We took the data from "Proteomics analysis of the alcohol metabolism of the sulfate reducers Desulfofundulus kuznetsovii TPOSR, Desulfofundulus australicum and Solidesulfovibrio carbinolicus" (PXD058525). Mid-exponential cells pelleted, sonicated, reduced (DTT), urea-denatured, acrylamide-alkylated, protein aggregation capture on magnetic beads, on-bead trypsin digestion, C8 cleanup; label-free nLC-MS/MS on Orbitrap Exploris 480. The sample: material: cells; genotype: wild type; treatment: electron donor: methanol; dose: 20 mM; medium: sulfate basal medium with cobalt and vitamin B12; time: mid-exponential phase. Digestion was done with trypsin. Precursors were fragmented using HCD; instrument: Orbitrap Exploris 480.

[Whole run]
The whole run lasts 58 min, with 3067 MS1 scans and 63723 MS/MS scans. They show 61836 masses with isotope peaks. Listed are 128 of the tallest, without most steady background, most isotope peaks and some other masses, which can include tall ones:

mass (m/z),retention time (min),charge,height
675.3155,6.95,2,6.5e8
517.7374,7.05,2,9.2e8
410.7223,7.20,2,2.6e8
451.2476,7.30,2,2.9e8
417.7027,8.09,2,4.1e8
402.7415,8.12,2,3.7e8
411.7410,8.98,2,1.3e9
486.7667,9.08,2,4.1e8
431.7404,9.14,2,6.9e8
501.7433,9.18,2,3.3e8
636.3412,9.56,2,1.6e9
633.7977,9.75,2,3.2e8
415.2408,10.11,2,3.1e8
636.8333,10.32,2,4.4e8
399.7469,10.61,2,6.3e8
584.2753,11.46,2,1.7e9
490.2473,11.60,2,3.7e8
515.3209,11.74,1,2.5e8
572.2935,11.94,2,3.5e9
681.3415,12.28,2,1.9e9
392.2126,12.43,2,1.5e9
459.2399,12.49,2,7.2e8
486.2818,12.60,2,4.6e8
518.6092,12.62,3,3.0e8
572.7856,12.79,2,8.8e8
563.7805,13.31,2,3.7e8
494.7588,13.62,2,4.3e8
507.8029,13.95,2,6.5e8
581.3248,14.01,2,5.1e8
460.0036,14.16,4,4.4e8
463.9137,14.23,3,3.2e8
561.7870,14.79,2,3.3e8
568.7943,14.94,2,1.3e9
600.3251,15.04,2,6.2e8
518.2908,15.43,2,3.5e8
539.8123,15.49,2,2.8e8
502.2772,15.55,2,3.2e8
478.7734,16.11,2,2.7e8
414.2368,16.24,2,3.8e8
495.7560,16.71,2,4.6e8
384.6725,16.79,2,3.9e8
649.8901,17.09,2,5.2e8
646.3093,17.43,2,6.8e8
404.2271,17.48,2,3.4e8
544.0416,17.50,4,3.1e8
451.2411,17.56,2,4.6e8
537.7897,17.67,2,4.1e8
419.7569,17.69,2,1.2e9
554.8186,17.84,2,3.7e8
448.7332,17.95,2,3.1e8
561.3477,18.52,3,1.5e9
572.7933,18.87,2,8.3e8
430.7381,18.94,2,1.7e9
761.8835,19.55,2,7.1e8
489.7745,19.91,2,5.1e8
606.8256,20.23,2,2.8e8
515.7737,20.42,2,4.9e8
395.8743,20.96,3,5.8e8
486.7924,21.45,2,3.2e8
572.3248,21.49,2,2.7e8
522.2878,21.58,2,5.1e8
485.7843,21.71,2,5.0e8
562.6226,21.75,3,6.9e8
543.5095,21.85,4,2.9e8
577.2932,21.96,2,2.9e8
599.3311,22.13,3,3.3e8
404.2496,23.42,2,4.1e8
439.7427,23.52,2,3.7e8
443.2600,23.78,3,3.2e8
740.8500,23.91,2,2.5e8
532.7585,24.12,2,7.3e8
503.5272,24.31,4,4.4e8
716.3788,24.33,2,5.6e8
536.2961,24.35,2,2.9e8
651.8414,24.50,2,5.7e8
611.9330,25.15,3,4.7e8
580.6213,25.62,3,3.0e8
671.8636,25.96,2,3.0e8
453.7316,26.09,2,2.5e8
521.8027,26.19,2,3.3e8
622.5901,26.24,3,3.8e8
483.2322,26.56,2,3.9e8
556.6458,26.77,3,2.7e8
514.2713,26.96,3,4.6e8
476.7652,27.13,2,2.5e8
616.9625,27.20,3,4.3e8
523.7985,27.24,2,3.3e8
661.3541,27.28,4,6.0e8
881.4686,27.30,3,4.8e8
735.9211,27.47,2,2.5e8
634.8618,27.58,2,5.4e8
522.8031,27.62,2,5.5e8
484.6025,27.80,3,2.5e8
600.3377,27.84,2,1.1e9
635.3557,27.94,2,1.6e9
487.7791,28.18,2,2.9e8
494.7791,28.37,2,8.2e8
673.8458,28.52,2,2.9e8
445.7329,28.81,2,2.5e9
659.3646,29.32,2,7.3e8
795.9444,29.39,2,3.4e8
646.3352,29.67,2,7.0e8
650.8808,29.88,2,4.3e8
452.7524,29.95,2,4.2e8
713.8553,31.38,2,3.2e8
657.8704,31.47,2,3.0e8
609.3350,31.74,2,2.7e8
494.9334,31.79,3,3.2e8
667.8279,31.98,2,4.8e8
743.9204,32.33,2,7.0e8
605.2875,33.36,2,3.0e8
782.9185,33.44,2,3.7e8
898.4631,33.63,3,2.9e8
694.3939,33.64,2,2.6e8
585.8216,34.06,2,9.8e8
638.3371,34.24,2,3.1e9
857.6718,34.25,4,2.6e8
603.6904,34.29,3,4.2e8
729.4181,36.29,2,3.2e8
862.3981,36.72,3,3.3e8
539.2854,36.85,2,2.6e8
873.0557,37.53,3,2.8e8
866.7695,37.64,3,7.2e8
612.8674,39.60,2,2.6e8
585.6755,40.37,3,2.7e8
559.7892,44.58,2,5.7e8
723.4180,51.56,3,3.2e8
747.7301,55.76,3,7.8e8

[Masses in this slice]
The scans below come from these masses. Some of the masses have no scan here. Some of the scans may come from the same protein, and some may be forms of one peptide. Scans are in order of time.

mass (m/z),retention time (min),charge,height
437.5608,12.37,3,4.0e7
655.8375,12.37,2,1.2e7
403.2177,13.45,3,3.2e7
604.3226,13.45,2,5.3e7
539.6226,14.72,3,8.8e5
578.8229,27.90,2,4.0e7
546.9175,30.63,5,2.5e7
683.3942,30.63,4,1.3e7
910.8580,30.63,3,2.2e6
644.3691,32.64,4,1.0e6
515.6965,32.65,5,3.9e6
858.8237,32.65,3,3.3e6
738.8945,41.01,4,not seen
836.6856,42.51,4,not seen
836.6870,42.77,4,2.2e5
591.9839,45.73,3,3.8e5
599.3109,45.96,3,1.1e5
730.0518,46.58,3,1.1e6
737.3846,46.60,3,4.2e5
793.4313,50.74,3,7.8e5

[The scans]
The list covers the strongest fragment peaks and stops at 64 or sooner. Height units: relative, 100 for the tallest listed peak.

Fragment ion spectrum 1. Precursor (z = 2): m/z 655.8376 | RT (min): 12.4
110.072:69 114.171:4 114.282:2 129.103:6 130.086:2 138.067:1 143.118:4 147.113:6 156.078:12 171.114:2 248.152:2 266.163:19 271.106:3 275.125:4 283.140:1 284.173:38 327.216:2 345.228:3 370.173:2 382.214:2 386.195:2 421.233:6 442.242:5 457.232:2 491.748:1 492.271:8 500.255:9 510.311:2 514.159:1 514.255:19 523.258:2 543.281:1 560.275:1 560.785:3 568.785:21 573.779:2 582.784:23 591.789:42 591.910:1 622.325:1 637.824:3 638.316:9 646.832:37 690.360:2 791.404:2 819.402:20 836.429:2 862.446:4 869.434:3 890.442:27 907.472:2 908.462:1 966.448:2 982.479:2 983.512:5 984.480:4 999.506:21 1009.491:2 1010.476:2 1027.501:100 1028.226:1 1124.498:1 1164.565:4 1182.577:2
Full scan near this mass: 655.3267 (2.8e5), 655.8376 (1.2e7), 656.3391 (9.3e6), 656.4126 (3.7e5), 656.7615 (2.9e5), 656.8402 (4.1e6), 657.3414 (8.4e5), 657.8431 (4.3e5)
Candidate: GLRDTFEAHHK
Probability: 99%
Other candidates: n/a
Source protein: Clp protease ClpC (C3Y92_06035, A0A4P6HI48, Solidesulfovibrio carbinolicus)
Labelled peaks: 110.072 imm(H); 129.103 y1-H2O; 130.086 y1-NH3; 143.118 a2; 147.113 y1; 171.114 b2; 266.163 y2-H2O; 275.125 HH internal; 284.173 y2; 327.216 b3; 421.233 y3; 442.242 b4; 492.271 y4; 514.255 b9++; 573.779 b10-H2O++; 582.784 b10++; 646.832 prec-H2O++; 690.360 b6; 791.404 a7; 819.402 b7; 862.446 a8; 869.434 y7; 890.442 b8; 966.448 y8-H2O; 999.506 a9; 1009.491 b9-H2O; 1010.476 b9-NH3; 1027.501 b9; 1164.565 b10

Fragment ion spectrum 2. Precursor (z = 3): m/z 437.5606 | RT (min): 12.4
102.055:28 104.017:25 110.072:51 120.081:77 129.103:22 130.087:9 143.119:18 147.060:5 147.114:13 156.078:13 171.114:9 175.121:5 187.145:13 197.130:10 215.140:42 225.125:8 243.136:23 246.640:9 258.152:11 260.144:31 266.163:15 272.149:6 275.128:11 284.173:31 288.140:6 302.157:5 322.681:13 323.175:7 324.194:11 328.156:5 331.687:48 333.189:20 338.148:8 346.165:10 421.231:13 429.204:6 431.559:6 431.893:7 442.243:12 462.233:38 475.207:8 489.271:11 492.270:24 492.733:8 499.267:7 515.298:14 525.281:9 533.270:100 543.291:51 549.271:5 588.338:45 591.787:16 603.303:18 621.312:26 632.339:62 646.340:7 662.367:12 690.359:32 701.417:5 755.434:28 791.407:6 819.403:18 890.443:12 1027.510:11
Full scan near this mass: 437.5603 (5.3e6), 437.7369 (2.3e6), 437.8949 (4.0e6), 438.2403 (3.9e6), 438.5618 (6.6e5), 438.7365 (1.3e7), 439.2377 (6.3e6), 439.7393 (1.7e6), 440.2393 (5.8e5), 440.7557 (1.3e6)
The same neutral mass as scan 1, at another charge and at about the same time. The peaks in common include scan 1's b6, b7, b8, b9, y1, y2, y3 and y4.
Candidate: GLRDTFEAHHK
Probability: 99%
Other candidates: n/a
Source protein: Clp protease ClpC (C3Y92_06035, A0A4P6HI48, Solidesulfovibrio carbinolicus)
Labelled peaks: 102.055 imm(E); 110.072 imm(H); 120.081 imm(F); 129.103 y1-H2O; 130.087 y1-NH3; 143.119 a2; 147.114 y1; 171.114 b2; 246.640 y4++; 266.163 y2-H2O; 272.149 b5++; 284.173 y2; 302.157 y5-H2O++; 338.148 EAH internal; 346.165 AHH internal; 421.231 y3; 431.559 prec-H2O+++; 431.893 prec-H2O+++ M+1; 442.243 b4; 475.207 EAHH internal; 492.270 y4; 492.733 y8++; 515.298 a5; 525.281 b5-H2O; 543.291 b5; 603.303 y5-H2O; 621.312 y5; 662.367 a6; 690.359 b6; 791.407 a7; 819.403 b7; 890.443 b8; 1027.510 b9

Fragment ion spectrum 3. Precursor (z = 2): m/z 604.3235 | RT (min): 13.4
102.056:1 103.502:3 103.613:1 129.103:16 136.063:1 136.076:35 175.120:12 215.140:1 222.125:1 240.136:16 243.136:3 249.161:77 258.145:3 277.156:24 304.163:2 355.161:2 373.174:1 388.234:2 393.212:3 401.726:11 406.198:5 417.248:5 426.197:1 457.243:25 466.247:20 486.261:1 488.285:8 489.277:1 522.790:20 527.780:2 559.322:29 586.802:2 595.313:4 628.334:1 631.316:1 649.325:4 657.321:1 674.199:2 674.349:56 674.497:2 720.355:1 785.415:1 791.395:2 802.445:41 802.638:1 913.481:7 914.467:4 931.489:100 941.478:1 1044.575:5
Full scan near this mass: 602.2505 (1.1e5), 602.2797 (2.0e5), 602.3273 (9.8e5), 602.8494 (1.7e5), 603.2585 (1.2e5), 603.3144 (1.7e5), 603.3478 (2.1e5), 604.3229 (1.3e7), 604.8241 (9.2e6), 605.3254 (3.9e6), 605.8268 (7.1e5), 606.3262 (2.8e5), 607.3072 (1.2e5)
Candidate: YIEKDAALER
Probability: 99%
Other candidates: n/a
Source protein: Clp protease ClpC (C3Y92_06035, A0A4P6HI48, Solidesulfovibrio carbinolicus)
Labelled peaks: 102.056 imm(E); 136.076 imm(Y); 175.120 y1; 215.140 IE-CO internal; 240.136 EK-H2O internal; 243.136 IE internal; 249.161 a2; 258.145 EK internal; 277.156 b2; 304.163 y2; 355.161 EKD-H2O internal; 373.174 EKD internal; 393.212 y7-NH3++; 401.726 y7++; 406.198 b3; 417.248 y3; 457.243 y8-H2O++; 466.247 y8++; 486.261 IEKD internal; 488.285 y4; 522.790 y9++; 559.322 y5; 595.313 prec-H2O++; 631.316 b5-H2O; 649.325 b5; 657.321 y6-NH3; 674.349 y6; 720.355 b6; 785.415 y7-NH3; 791.395 b7; 802.445 y7; 913.481 y8-H2O; 914.467 y8-NH3; 931.489 y8; 1044.575 y9

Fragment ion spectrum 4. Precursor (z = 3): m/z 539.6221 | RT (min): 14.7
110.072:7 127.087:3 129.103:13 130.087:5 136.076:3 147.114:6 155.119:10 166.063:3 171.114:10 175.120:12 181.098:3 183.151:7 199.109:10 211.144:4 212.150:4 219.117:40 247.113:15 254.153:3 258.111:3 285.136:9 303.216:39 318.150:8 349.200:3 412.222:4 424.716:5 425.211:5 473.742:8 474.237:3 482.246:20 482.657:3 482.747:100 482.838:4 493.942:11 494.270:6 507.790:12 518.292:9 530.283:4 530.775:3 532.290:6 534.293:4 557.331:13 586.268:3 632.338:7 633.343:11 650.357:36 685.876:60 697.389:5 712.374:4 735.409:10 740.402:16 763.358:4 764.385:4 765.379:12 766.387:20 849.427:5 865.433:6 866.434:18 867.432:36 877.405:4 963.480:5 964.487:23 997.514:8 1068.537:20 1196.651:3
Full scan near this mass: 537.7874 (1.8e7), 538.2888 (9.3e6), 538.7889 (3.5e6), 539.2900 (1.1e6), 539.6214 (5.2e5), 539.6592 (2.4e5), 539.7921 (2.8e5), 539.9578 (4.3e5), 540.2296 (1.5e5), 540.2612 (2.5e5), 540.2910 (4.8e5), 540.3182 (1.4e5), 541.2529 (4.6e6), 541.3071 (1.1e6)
Candidate: M[+15.9949]VAGEVPETLRDKR
Probability: 99%
Other candidates: n/a
Source protein: Clp protease ClpC (C3Y92_06035, A0A4P6HI48, Solidesulfovibrio carbinolicus)
Labelled peaks: 175.120 y1; 219.117 a2; 247.113 b2; 254.153 b3-CH4SO; 258.111 AGE internal; 303.216 y2; 318.150 b3; 507.790 y8++; 518.292 prec-CH4SO+++; 557.331 y9++; 650.357 y11++; 685.876 y12++; 735.409 y13++; 765.379 b8-CH4SO; 866.434 b9-CH4SO

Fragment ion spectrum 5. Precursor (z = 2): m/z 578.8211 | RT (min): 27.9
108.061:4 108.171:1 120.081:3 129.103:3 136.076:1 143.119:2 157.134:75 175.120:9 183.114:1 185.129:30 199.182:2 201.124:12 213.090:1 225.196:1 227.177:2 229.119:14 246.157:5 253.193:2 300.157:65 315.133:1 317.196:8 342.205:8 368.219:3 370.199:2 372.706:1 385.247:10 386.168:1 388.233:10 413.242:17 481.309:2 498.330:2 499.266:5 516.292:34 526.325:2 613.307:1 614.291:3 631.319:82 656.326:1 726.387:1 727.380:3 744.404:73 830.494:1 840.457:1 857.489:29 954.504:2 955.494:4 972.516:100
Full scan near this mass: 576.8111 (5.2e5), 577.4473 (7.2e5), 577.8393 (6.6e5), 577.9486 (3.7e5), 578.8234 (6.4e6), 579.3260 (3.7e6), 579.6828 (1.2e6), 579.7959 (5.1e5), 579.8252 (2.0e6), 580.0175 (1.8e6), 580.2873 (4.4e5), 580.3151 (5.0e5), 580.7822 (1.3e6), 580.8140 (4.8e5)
Candidate: AIDLLDQAAAR
Probability: 99%
Other candidates: n/a
Source protein: Clp protease ClpC (C3Y92_06035, A0A4P6HI48, Solidesulfovibrio carbinolicus)
Labelled peaks: 157.134 a2; 175.120 y1; 185.129 b2; 199.182 LL-CO internal; 201.124 ID-CO internal; 227.177 LL internal; 229.119 ID internal; 246.157 y2; 300.157 b3; 315.133 DQA internal; 317.196 y3; 342.205 IDL internal; 372.706 y7++; 385.247 a4; 386.168 DQAA internal; 388.233 y4; 413.242 b4; 498.330 a5; 499.266 y5-NH3; 516.292 y5; 526.325 b5; 613.307 y6-H2O; 614.291 y6-NH3; 631.319 y6; 726.387 y7-H2O; 727.380 y7-NH3; 744.404 y7; 840.457 b8; 857.489 y8; 954.504 y9-H2O; 955.494 y9-NH3; 972.516 y9

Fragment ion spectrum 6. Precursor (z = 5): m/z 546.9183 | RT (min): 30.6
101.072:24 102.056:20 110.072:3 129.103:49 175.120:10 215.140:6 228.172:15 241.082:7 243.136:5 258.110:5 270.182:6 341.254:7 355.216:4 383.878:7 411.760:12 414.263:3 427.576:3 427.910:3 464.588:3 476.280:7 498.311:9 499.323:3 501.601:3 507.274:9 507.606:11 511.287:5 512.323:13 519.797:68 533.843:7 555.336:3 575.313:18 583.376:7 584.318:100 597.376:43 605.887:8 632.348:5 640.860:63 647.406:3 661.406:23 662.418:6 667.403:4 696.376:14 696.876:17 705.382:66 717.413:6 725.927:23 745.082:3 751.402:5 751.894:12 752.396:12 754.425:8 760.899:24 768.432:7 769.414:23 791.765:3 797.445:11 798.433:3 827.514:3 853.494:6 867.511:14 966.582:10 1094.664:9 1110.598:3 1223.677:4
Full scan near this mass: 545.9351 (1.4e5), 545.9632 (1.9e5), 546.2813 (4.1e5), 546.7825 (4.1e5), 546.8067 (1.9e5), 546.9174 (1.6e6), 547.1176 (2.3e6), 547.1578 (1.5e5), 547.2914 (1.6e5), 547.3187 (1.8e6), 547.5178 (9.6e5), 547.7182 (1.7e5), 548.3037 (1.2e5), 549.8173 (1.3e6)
Candidate: VKLSATARPVAVQELESELHQLRR
Probability: 99%
Other candidates: n/a
Source protein: Clp protease ClpC (C3Y92_06035, A0A4P6HI48, Solidesulfovibrio carbinolicus)
Labelled peaks: 101.072 imm(Q); 102.056 imm(E); 110.072 imm(H); 175.120 y1; 215.140 EL-CO internal; 228.172 b2; 243.136 EL internal; 258.110 QE internal; 270.182 VAV internal; 341.254 b3; 355.216 y5++; 411.760 y6++; 414.263 b8++; 427.576 y10+++; 427.910 y10+++ M+1; 476.280 y7++; 499.323 b5; 511.287 y8-NH3++; 512.323 b10++; 519.797 y8++; 555.336 y4-NH3; 575.313 y9-H2O++; 584.318 y9++; 597.376 b12++; 632.348 y10-NH3++; 640.860 y10++; 661.406 b13++; 696.376 y11-H2O++; 696.876 y11-NH3++; 705.382 y11++; 717.413 b14-NH3++; 725.927 b14++; 760.899 y12-NH3++; 768.432 y20+++; 769.414 y12++; 797.445 y21+++; 827.514 b8; 1094.664 b11

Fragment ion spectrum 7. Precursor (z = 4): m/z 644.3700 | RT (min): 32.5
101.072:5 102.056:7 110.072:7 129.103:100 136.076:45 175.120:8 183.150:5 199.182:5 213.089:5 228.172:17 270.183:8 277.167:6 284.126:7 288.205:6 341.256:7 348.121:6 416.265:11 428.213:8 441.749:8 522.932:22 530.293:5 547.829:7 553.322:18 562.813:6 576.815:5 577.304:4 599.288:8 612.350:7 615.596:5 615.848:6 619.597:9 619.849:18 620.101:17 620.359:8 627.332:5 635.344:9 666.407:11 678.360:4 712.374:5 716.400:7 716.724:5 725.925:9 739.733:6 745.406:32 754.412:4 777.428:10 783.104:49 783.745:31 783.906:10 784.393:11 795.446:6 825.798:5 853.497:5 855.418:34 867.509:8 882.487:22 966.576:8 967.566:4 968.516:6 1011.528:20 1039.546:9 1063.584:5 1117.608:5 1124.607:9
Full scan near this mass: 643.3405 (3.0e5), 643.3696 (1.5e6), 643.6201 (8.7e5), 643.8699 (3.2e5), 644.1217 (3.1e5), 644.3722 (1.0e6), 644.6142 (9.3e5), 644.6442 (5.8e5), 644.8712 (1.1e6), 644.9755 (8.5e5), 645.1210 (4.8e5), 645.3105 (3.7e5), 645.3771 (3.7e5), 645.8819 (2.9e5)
Against scan 6, the neutral mass is about 156.10 Da lighter. The peaks in common include scan 6's b2, b3, b14++ and y1. Shifted by that mass, divided by the ion's charge: that scan's y5++ to 277.167 (y4++ here), y8++ to 441.749 (y7++ here), y10++ to 562.813 (y9++ here), y11++ to 627.332 (y10++ here), y20+++ to 716.400 (y19+++ here).
Candidate: VKLSATARPVAVQELESELHQLR
Probability: 99%
Other candidates: n/a
Source protein: Clp protease ClpC (C3Y92_06035, A0A4P6HI48, Solidesulfovibrio carbinolicus)
Labelled peaks: 101.072 imm(Q); 102.056 imm(E); 110.072 imm(H); 175.120 y1; 228.172 b2; 270.183 VAV internal; 277.167 y4++; 288.205 y2; 341.256 b3; 416.265 y3; 441.749 y7++; 553.322 y4; 562.813 y9++; 619.597 y22++++; 619.849 y22++++ M+1; 620.101 y22++++ M+2; 627.332 y10++; 635.344 y16+++; 666.407 y5; 716.400 y19+++; 725.925 b14++; 745.406 y20+++; 777.428 y6-H2O; 783.104 y21+++; 795.446 y6; 825.798 y22+++; 882.487 y7; 1011.528 y8; 1117.608 y20++; 1124.607 y9

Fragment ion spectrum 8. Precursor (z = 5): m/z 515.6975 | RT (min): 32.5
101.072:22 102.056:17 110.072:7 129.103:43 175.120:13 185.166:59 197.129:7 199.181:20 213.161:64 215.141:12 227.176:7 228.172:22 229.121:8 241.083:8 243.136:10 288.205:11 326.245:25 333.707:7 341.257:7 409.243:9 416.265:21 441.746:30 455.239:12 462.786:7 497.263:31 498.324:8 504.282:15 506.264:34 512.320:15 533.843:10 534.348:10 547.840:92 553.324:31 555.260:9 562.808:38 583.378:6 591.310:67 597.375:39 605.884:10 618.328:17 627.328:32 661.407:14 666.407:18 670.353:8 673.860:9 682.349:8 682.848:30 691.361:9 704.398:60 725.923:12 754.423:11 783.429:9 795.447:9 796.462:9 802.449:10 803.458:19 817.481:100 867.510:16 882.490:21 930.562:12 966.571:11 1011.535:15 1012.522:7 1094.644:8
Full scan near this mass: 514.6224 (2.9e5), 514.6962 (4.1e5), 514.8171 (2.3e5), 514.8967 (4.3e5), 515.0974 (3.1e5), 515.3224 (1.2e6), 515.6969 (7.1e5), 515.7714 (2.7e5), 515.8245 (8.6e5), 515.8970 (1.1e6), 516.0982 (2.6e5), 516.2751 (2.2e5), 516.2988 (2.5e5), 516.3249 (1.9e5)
The same neutral mass as scan 7, in a different charge state and at about the same time. The peaks in common include that scan's y4, y5, y6, y7, y7++, y8, y9++ and y10++.
Candidate: VKLSATARPVAVQELESELHQLR
Probability: 99%
Other candidates: n/a
Source protein: Clp protease ClpC (C3Y92_06035, A0A4P6HI48, Solidesulfovibrio carbinolicus)
Labelled peaks: 101.072 imm(Q); 102.056 imm(E); 110.072 imm(H); 175.120 y1; 197.129 PV internal; 215.141 EL-CO internal; 228.172 b2; 243.136 EL internal; 288.205 y2; 333.707 y5++; 341.257 b3; 416.265 y3; 441.746 y7++; 462.786 b9++; 497.263 y8-H2O++; 506.264 y8++; 512.320 b10++; 547.840 b11++; 553.324 y4; 562.808 y9++; 597.375 b12++; 618.328 y10-H2O++; 627.328 y10++; 661.407 b13++; 666.407 y5; 682.349 y11-H2O++; 682.848 y11-NH3++; 691.361 y11++; 725.923 b14++; 795.447 y6; 882.490 y7; 1011.535 y8
Apparently also in the isolation window: VLLLSSLER [z=2] - 213.161 b2; 326.245 b3; 504.282 y4; 591.310 y5; 704.398 y6; 817.481 y7; 930.562 y8

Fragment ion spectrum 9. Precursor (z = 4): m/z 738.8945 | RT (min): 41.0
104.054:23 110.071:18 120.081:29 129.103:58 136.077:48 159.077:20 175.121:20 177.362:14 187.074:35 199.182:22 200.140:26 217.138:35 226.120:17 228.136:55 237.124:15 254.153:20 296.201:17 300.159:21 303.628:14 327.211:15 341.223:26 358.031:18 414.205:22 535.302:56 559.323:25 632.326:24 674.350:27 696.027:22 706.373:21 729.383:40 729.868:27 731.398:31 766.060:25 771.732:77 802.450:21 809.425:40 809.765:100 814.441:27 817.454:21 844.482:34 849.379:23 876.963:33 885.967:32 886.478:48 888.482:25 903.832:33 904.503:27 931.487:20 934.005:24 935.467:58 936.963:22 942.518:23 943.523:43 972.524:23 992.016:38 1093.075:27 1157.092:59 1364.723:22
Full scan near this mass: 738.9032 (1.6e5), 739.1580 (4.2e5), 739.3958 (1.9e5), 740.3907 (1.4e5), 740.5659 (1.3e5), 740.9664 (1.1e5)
Against scan 3, the neutral mass is about 1744.92 Da heavier. The peaks in common include scan 3's y1, y5, y6, y7 and y8.
Candidate: GELNLIGATTLNEYQKYIEKDAALER
Probability: 99%
Other candidates: n/a
Source protein: Clp protease ClpC (C3Y92_06035, A0A4P6HI48, Solidesulfovibrio carbinolicus)
Labelled peaks: 136.077 imm(Y); 159.077 a2; 175.121 y1; 187.074 b2; 300.159 b3; 341.223 LNL internal; 414.205 b4; 559.323 y5; 674.350 y6; 771.732 y20+++; 802.450 y7; 809.425 y21+++; 809.765 y21+++ M+1; 931.487 y8; 935.467 y15++; 992.016 y16++; 1093.075 y18++; 1157.092 y20++

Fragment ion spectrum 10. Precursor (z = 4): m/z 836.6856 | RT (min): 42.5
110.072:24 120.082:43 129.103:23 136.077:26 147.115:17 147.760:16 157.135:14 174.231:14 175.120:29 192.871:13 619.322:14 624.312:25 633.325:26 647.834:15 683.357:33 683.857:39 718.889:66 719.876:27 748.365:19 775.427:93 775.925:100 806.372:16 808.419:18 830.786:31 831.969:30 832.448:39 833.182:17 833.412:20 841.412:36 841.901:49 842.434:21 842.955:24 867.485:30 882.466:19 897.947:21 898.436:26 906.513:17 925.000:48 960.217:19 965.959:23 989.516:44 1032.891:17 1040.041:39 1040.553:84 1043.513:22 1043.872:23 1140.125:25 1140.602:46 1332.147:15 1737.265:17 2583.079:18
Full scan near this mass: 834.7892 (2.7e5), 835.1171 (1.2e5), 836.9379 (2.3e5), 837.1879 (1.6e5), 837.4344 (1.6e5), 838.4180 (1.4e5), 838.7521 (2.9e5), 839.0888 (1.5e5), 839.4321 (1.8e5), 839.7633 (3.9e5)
Candidate: DTFEAHHKVSITEDAIIAAAELSDRYITAR
Probability: 90%
Other candidates: n/a
Source protein: Clp protease ClpC (C3Y92_06035, A0A4P6HI48, Solidesulfovibrio carbinolicus)
Labelled peaks: 110.072 imm(H); 120.082 imm(F); 136.077 imm(Y); 175.120 y1; 624.312 b11-H2O++; 633.325 b11++; 647.834 y11++; 683.357 y12++; 683.857 b12++; 718.889 y13++; 748.365 b13++; 775.427 y14++; 775.925 y14++ M+1; 831.969 y15++; 841.412 b15++; 867.485 y16++; 897.947 b16++; 925.000 y17++; 989.516 y18++; 1040.041 y19++; 1140.125 y21++

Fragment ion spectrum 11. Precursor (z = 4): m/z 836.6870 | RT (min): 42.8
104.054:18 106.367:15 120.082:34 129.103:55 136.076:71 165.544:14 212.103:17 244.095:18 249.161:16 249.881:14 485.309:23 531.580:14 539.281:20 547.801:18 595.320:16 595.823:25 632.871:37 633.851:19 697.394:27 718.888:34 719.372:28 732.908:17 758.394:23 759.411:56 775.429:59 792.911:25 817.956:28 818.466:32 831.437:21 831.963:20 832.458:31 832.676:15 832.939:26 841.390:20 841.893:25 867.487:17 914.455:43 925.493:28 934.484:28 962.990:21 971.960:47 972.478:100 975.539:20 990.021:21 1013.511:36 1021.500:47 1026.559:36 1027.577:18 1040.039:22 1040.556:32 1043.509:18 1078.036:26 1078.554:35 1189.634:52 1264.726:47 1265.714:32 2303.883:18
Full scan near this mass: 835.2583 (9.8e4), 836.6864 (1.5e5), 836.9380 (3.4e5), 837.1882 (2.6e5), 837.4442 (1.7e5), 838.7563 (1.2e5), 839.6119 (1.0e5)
The same precursor as scan 10 and at about the same time. Recurring here: that scan's y13++, y14++, y15++, y16++ and y19++.
Candidate: DTFEAHHKVSITEDAIIAAAELSDRYITAR
Probability: 60%
Other candidates: n/a
Source protein: Clp protease ClpC (C3Y92_06035, A0A4P6HI48, Solidesulfovibrio carbinolicus), if the peptide is right
Labelled peaks: 120.082 imm(F); 136.076 imm(Y); 539.281 y9-NH3++; 547.801 y9++; 718.888 y13++; 775.429 y14++; 831.963 y15++; 832.458 y15++ M+1; 841.390 b15++; 841.893 b15++ M+1; 867.487 y16++; 1040.039 y19++; 1189.634 y22++

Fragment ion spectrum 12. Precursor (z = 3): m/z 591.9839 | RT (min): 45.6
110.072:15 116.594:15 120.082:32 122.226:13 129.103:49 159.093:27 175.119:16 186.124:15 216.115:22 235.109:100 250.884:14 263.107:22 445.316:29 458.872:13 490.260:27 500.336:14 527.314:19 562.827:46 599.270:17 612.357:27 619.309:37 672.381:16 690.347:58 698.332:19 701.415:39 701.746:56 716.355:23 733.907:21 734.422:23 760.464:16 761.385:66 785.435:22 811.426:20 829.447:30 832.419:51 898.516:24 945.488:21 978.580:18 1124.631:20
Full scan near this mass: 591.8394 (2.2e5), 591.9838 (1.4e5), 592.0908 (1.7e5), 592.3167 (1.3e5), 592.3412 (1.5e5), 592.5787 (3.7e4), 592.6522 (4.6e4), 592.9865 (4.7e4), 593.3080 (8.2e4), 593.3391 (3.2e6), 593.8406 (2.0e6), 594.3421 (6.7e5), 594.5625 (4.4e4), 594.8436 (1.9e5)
Candidate: VSITEDAIIAAAELSDR
Probability: 99%
Other candidates: n/a
Source protein: Clp protease ClpC (C3Y92_06035, A0A4P6HI48, Solidesulfovibrio carbinolicus)
Labelled peaks: 175.119 y1; 490.260 y4; 619.309 y5; 690.347 y6; 698.332 b7-H2O; 716.355 b7; 761.385 y7; 811.426 b8-H2O; 829.447 b8; 832.419 y8; 945.488 y9
Apparently also in the isolation window: DFGVRPLIGWVAGVHLSDLGKK [z=4] - 445.316 y4; 760.464 y7; 785.435 b7; 898.516 b8

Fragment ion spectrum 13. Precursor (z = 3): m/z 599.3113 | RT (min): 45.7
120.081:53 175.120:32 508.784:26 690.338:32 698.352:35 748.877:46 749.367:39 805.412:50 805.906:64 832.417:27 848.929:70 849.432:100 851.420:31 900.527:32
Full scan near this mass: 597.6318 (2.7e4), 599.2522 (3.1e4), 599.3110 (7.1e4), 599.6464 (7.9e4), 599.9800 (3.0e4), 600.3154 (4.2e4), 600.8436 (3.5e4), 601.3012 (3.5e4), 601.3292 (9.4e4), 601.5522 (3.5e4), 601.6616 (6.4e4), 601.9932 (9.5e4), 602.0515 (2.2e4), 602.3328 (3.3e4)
Compared with scan 12, this peptide measures about 21.98 Da heavier. Recurring here: scan 12's y1, y6 and y8. Moved by the same mass: that scan's b8 to 851.420.
Candidate: VSITEDAIIAAAELSDR and a sodium ion in place of a proton (+21.982 Da), position not fixed by the fragments
Probability: 90%
Other candidates: n/a
Source protein: Clp protease ClpC (C3Y92_06035, A0A4P6HI48, Solidesulfovibrio carbinolicus)
Labelled peaks: 175.120 y1; 690.338 y6; 698.352 y13++; 748.877 y14++; 805.412 y15++; 805.906 y15++ M+1; 832.417 y8; 848.929 y16++; 849.432 y16++ M+1; 851.420 b8

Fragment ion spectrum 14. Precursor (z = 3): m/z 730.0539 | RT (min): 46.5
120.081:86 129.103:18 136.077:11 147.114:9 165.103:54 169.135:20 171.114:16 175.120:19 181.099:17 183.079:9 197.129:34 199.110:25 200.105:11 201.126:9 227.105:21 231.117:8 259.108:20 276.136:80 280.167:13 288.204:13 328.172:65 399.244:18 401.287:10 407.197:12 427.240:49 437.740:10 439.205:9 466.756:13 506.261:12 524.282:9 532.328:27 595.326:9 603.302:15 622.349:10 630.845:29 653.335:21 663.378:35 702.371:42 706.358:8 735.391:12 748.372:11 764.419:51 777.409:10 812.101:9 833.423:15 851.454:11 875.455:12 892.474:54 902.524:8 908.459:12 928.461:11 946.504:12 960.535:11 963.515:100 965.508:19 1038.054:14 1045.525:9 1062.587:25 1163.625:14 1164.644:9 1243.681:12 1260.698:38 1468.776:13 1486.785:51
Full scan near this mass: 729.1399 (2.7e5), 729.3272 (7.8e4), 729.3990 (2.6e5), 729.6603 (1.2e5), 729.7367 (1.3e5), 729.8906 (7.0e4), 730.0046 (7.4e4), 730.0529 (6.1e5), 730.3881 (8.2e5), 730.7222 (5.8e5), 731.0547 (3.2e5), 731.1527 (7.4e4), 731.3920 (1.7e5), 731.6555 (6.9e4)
Candidate: FQPVMVPEPTVAQTMMILR
Probability: 99%
Other candidates: n/a
Source protein: Clp protease ClpC (C3Y92_06035, A0A4P6HI48, Solidesulfovibrio carbinolicus)
Labelled peaks: 120.081 imm(F); 169.135 PV-CO internal; 171.114 VA internal; 175.120 y1; 181.099 PT-H2O internal; 197.129 PV internal; 199.110 PT internal; 200.105 AQ internal; 201.126 TV internal; 227.105 PE internal; 231.117 VM internal; 259.108 b2-NH3; 276.136 b2; 288.204 y2; 328.172 PVM internal; 401.287 y3; 427.240 PVMV internal; 437.740 y7-H2O++; 532.328 y4; 603.302 b5; 630.845 y11++; 653.335 PVMVPE internal; 663.378 y5; 702.371 b6; 735.391 y13-NH3++; 764.419 y6; 875.455 y7-NH3; 892.474 y7; 928.461 b8; 963.515 y8; 1062.587 y9; 1163.625 y10; 1260.698 y11; 1468.776 y13-H2O; 1486.785 y13

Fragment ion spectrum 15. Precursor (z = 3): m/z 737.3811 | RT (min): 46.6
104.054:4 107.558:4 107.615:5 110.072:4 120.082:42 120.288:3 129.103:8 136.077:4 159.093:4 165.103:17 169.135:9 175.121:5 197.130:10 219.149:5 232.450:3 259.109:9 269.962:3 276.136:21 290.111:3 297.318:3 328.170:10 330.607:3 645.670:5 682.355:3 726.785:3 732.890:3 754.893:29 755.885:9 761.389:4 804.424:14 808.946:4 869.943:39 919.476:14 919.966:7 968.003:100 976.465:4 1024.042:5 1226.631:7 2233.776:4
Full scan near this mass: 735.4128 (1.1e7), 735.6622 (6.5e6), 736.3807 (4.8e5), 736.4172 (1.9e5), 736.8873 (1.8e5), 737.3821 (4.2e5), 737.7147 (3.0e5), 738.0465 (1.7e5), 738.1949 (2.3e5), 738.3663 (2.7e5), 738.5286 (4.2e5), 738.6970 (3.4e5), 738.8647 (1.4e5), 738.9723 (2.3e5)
Candidate: FQPVMVPEPTVAQTMMILR plus a sodium ion in place of a proton (+21.982 Da), site not determined
Probability: 40%
Other candidates: n/a
Source protein: Clp protease ClpC (C3Y92_06035, A0A4P6HI48, Solidesulfovibrio carbinolicus), if the peptide is right
Labelled peaks: 104.054 imm(M); 120.082 imm(F); 169.135 PV-CO internal; 175.121 y1; 197.130 PV internal; 259.109 b2-NH3; 276.136 b2; 328.170 PVM internal; 645.670 y17+++; 754.893 y13++; 804.424 y14++; 869.943 y15++; 919.476 y16++; 968.003 y17++

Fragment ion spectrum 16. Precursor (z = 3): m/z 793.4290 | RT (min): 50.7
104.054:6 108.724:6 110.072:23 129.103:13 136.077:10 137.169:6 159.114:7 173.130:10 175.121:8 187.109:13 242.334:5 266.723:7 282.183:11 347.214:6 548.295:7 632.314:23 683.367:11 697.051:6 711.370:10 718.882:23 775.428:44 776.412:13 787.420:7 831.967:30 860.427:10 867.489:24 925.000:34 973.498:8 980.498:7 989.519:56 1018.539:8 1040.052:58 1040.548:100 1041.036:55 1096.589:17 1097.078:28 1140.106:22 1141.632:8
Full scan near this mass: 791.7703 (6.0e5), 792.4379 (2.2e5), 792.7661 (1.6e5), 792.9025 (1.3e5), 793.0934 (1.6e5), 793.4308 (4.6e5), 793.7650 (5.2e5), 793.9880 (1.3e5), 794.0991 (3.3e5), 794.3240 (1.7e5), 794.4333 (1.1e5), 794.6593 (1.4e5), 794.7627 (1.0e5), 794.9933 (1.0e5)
Relative to scan 10, the neutral mass is about 965.45 Da lighter. Shared peaks include that scan's y13++, y14++, y15++, y16++, y17++, y18++, y19++ and y21++.
Candidate: VSITEDAIIAAAELSDRYITAR
Probability: 99%
Other candidates: n/a
Source protein: Clp protease ClpC (C3Y92_06035, A0A4P6HI48, Solidesulfovibrio carbinolicus)
Labelled peaks: 136.077 imm(Y); 159.114 a2; 175.121 y1; 187.109 b2; 282.183 b3-H2O; 683.367 y12++; 718.882 y13++; 775.428 y14++; 787.420 prec-H2O+++; 831.967 y15++; 867.489 y16++; 925.000 y17++; 989.519 y18++; 1040.052 y19++; 1040.548 y19++ M+1; 1096.589 y20++; 1140.106 y21++

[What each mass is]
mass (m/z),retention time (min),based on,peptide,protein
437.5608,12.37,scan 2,GLRDTFEAHHK,Clp protease ClpC (A0A4P6HI48)
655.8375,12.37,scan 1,GLRDTFEAHHK,Clp protease ClpC (A0A4P6HI48)
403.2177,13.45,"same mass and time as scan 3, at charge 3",YIEKDAALER,Clp protease ClpC (A0A4P6HI48)
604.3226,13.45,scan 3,YIEKDAALER,Clp protease ClpC (A0A4P6HI48)
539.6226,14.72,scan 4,M[+15.9949]VAGEVPETLRDKR,Clp protease ClpC (A0A4P6HI48)
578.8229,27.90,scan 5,AIDLLDQAAAR,Clp protease ClpC (A0A4P6HI48)
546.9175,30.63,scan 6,VKLSATARPVAVQELESELHQLRR,Clp protease ClpC (A0A4P6HI48)
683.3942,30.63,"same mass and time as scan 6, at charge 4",VKLSATARPVAVQELESELHQLRR,Clp protease ClpC (A0A4P6HI48)
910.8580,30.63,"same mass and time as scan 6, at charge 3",VKLSATARPVAVQELESELHQLRR,Clp protease ClpC (A0A4P6HI48)
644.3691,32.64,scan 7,VKLSATARPVAVQELESELHQLR,Clp protease ClpC (A0A4P6HI48)
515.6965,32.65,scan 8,VKLSATARPVAVQELESELHQLR,Clp protease ClpC (A0A4P6HI48)
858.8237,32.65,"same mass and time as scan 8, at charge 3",VKLSATARPVAVQELESELHQLR,Clp protease ClpC (A0A4P6HI48)
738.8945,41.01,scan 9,GELNLIGATTLNEYQKYIEKDAALER,Clp protease ClpC (A0A4P6HI48)
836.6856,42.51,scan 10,DTFEAHHKVSITEDAIIAAAELSDRYITAR,Clp protease ClpC (A0A4P6HI48)
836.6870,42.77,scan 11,DTFEAHHKVSITEDAIIAAAELSDRYITAR (uncertain),"Clp protease ClpC (A0A4P6HI48), if the peptide is right"
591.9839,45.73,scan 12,VSITEDAIIAAAELSDR,Clp protease ClpC (A0A4P6HI48)
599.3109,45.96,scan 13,VSITEDAIIAAAELSDR with a sodium ion in place of a proton (+21.982 Da); the site is not settled,Clp protease ClpC (A0A4P6HI48)
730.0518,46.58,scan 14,FQPVMVPEPTVAQTMMILR,Clp protease ClpC (A0A4P6HI48)
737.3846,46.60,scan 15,"FQPVMVPEPTVAQTMMILR and a sodium ion in place of a proton (+21.982 Da), position not fixed by the fragments (only a guess)","Clp protease ClpC (A0A4P6HI48), if the peptide is right"
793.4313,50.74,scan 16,VSITEDAIIAAAELSDRYITAR,Clp protease ClpC (A0A4P6HI48)

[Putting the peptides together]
- Scans 1, 2, 3, 4, 5, 6, 7, 8, 9, 10, 12, 13, 14 and 16: 11 peptides of Clp protease ClpC (C3Y92_06035, A0A4P6HI48, Solidesulfovibrio carbinolicus). These scans cover residues 327-340, 412-437, 439-490 and 496-530 of its 949 residues. Scans 11 and 15 may belong here too.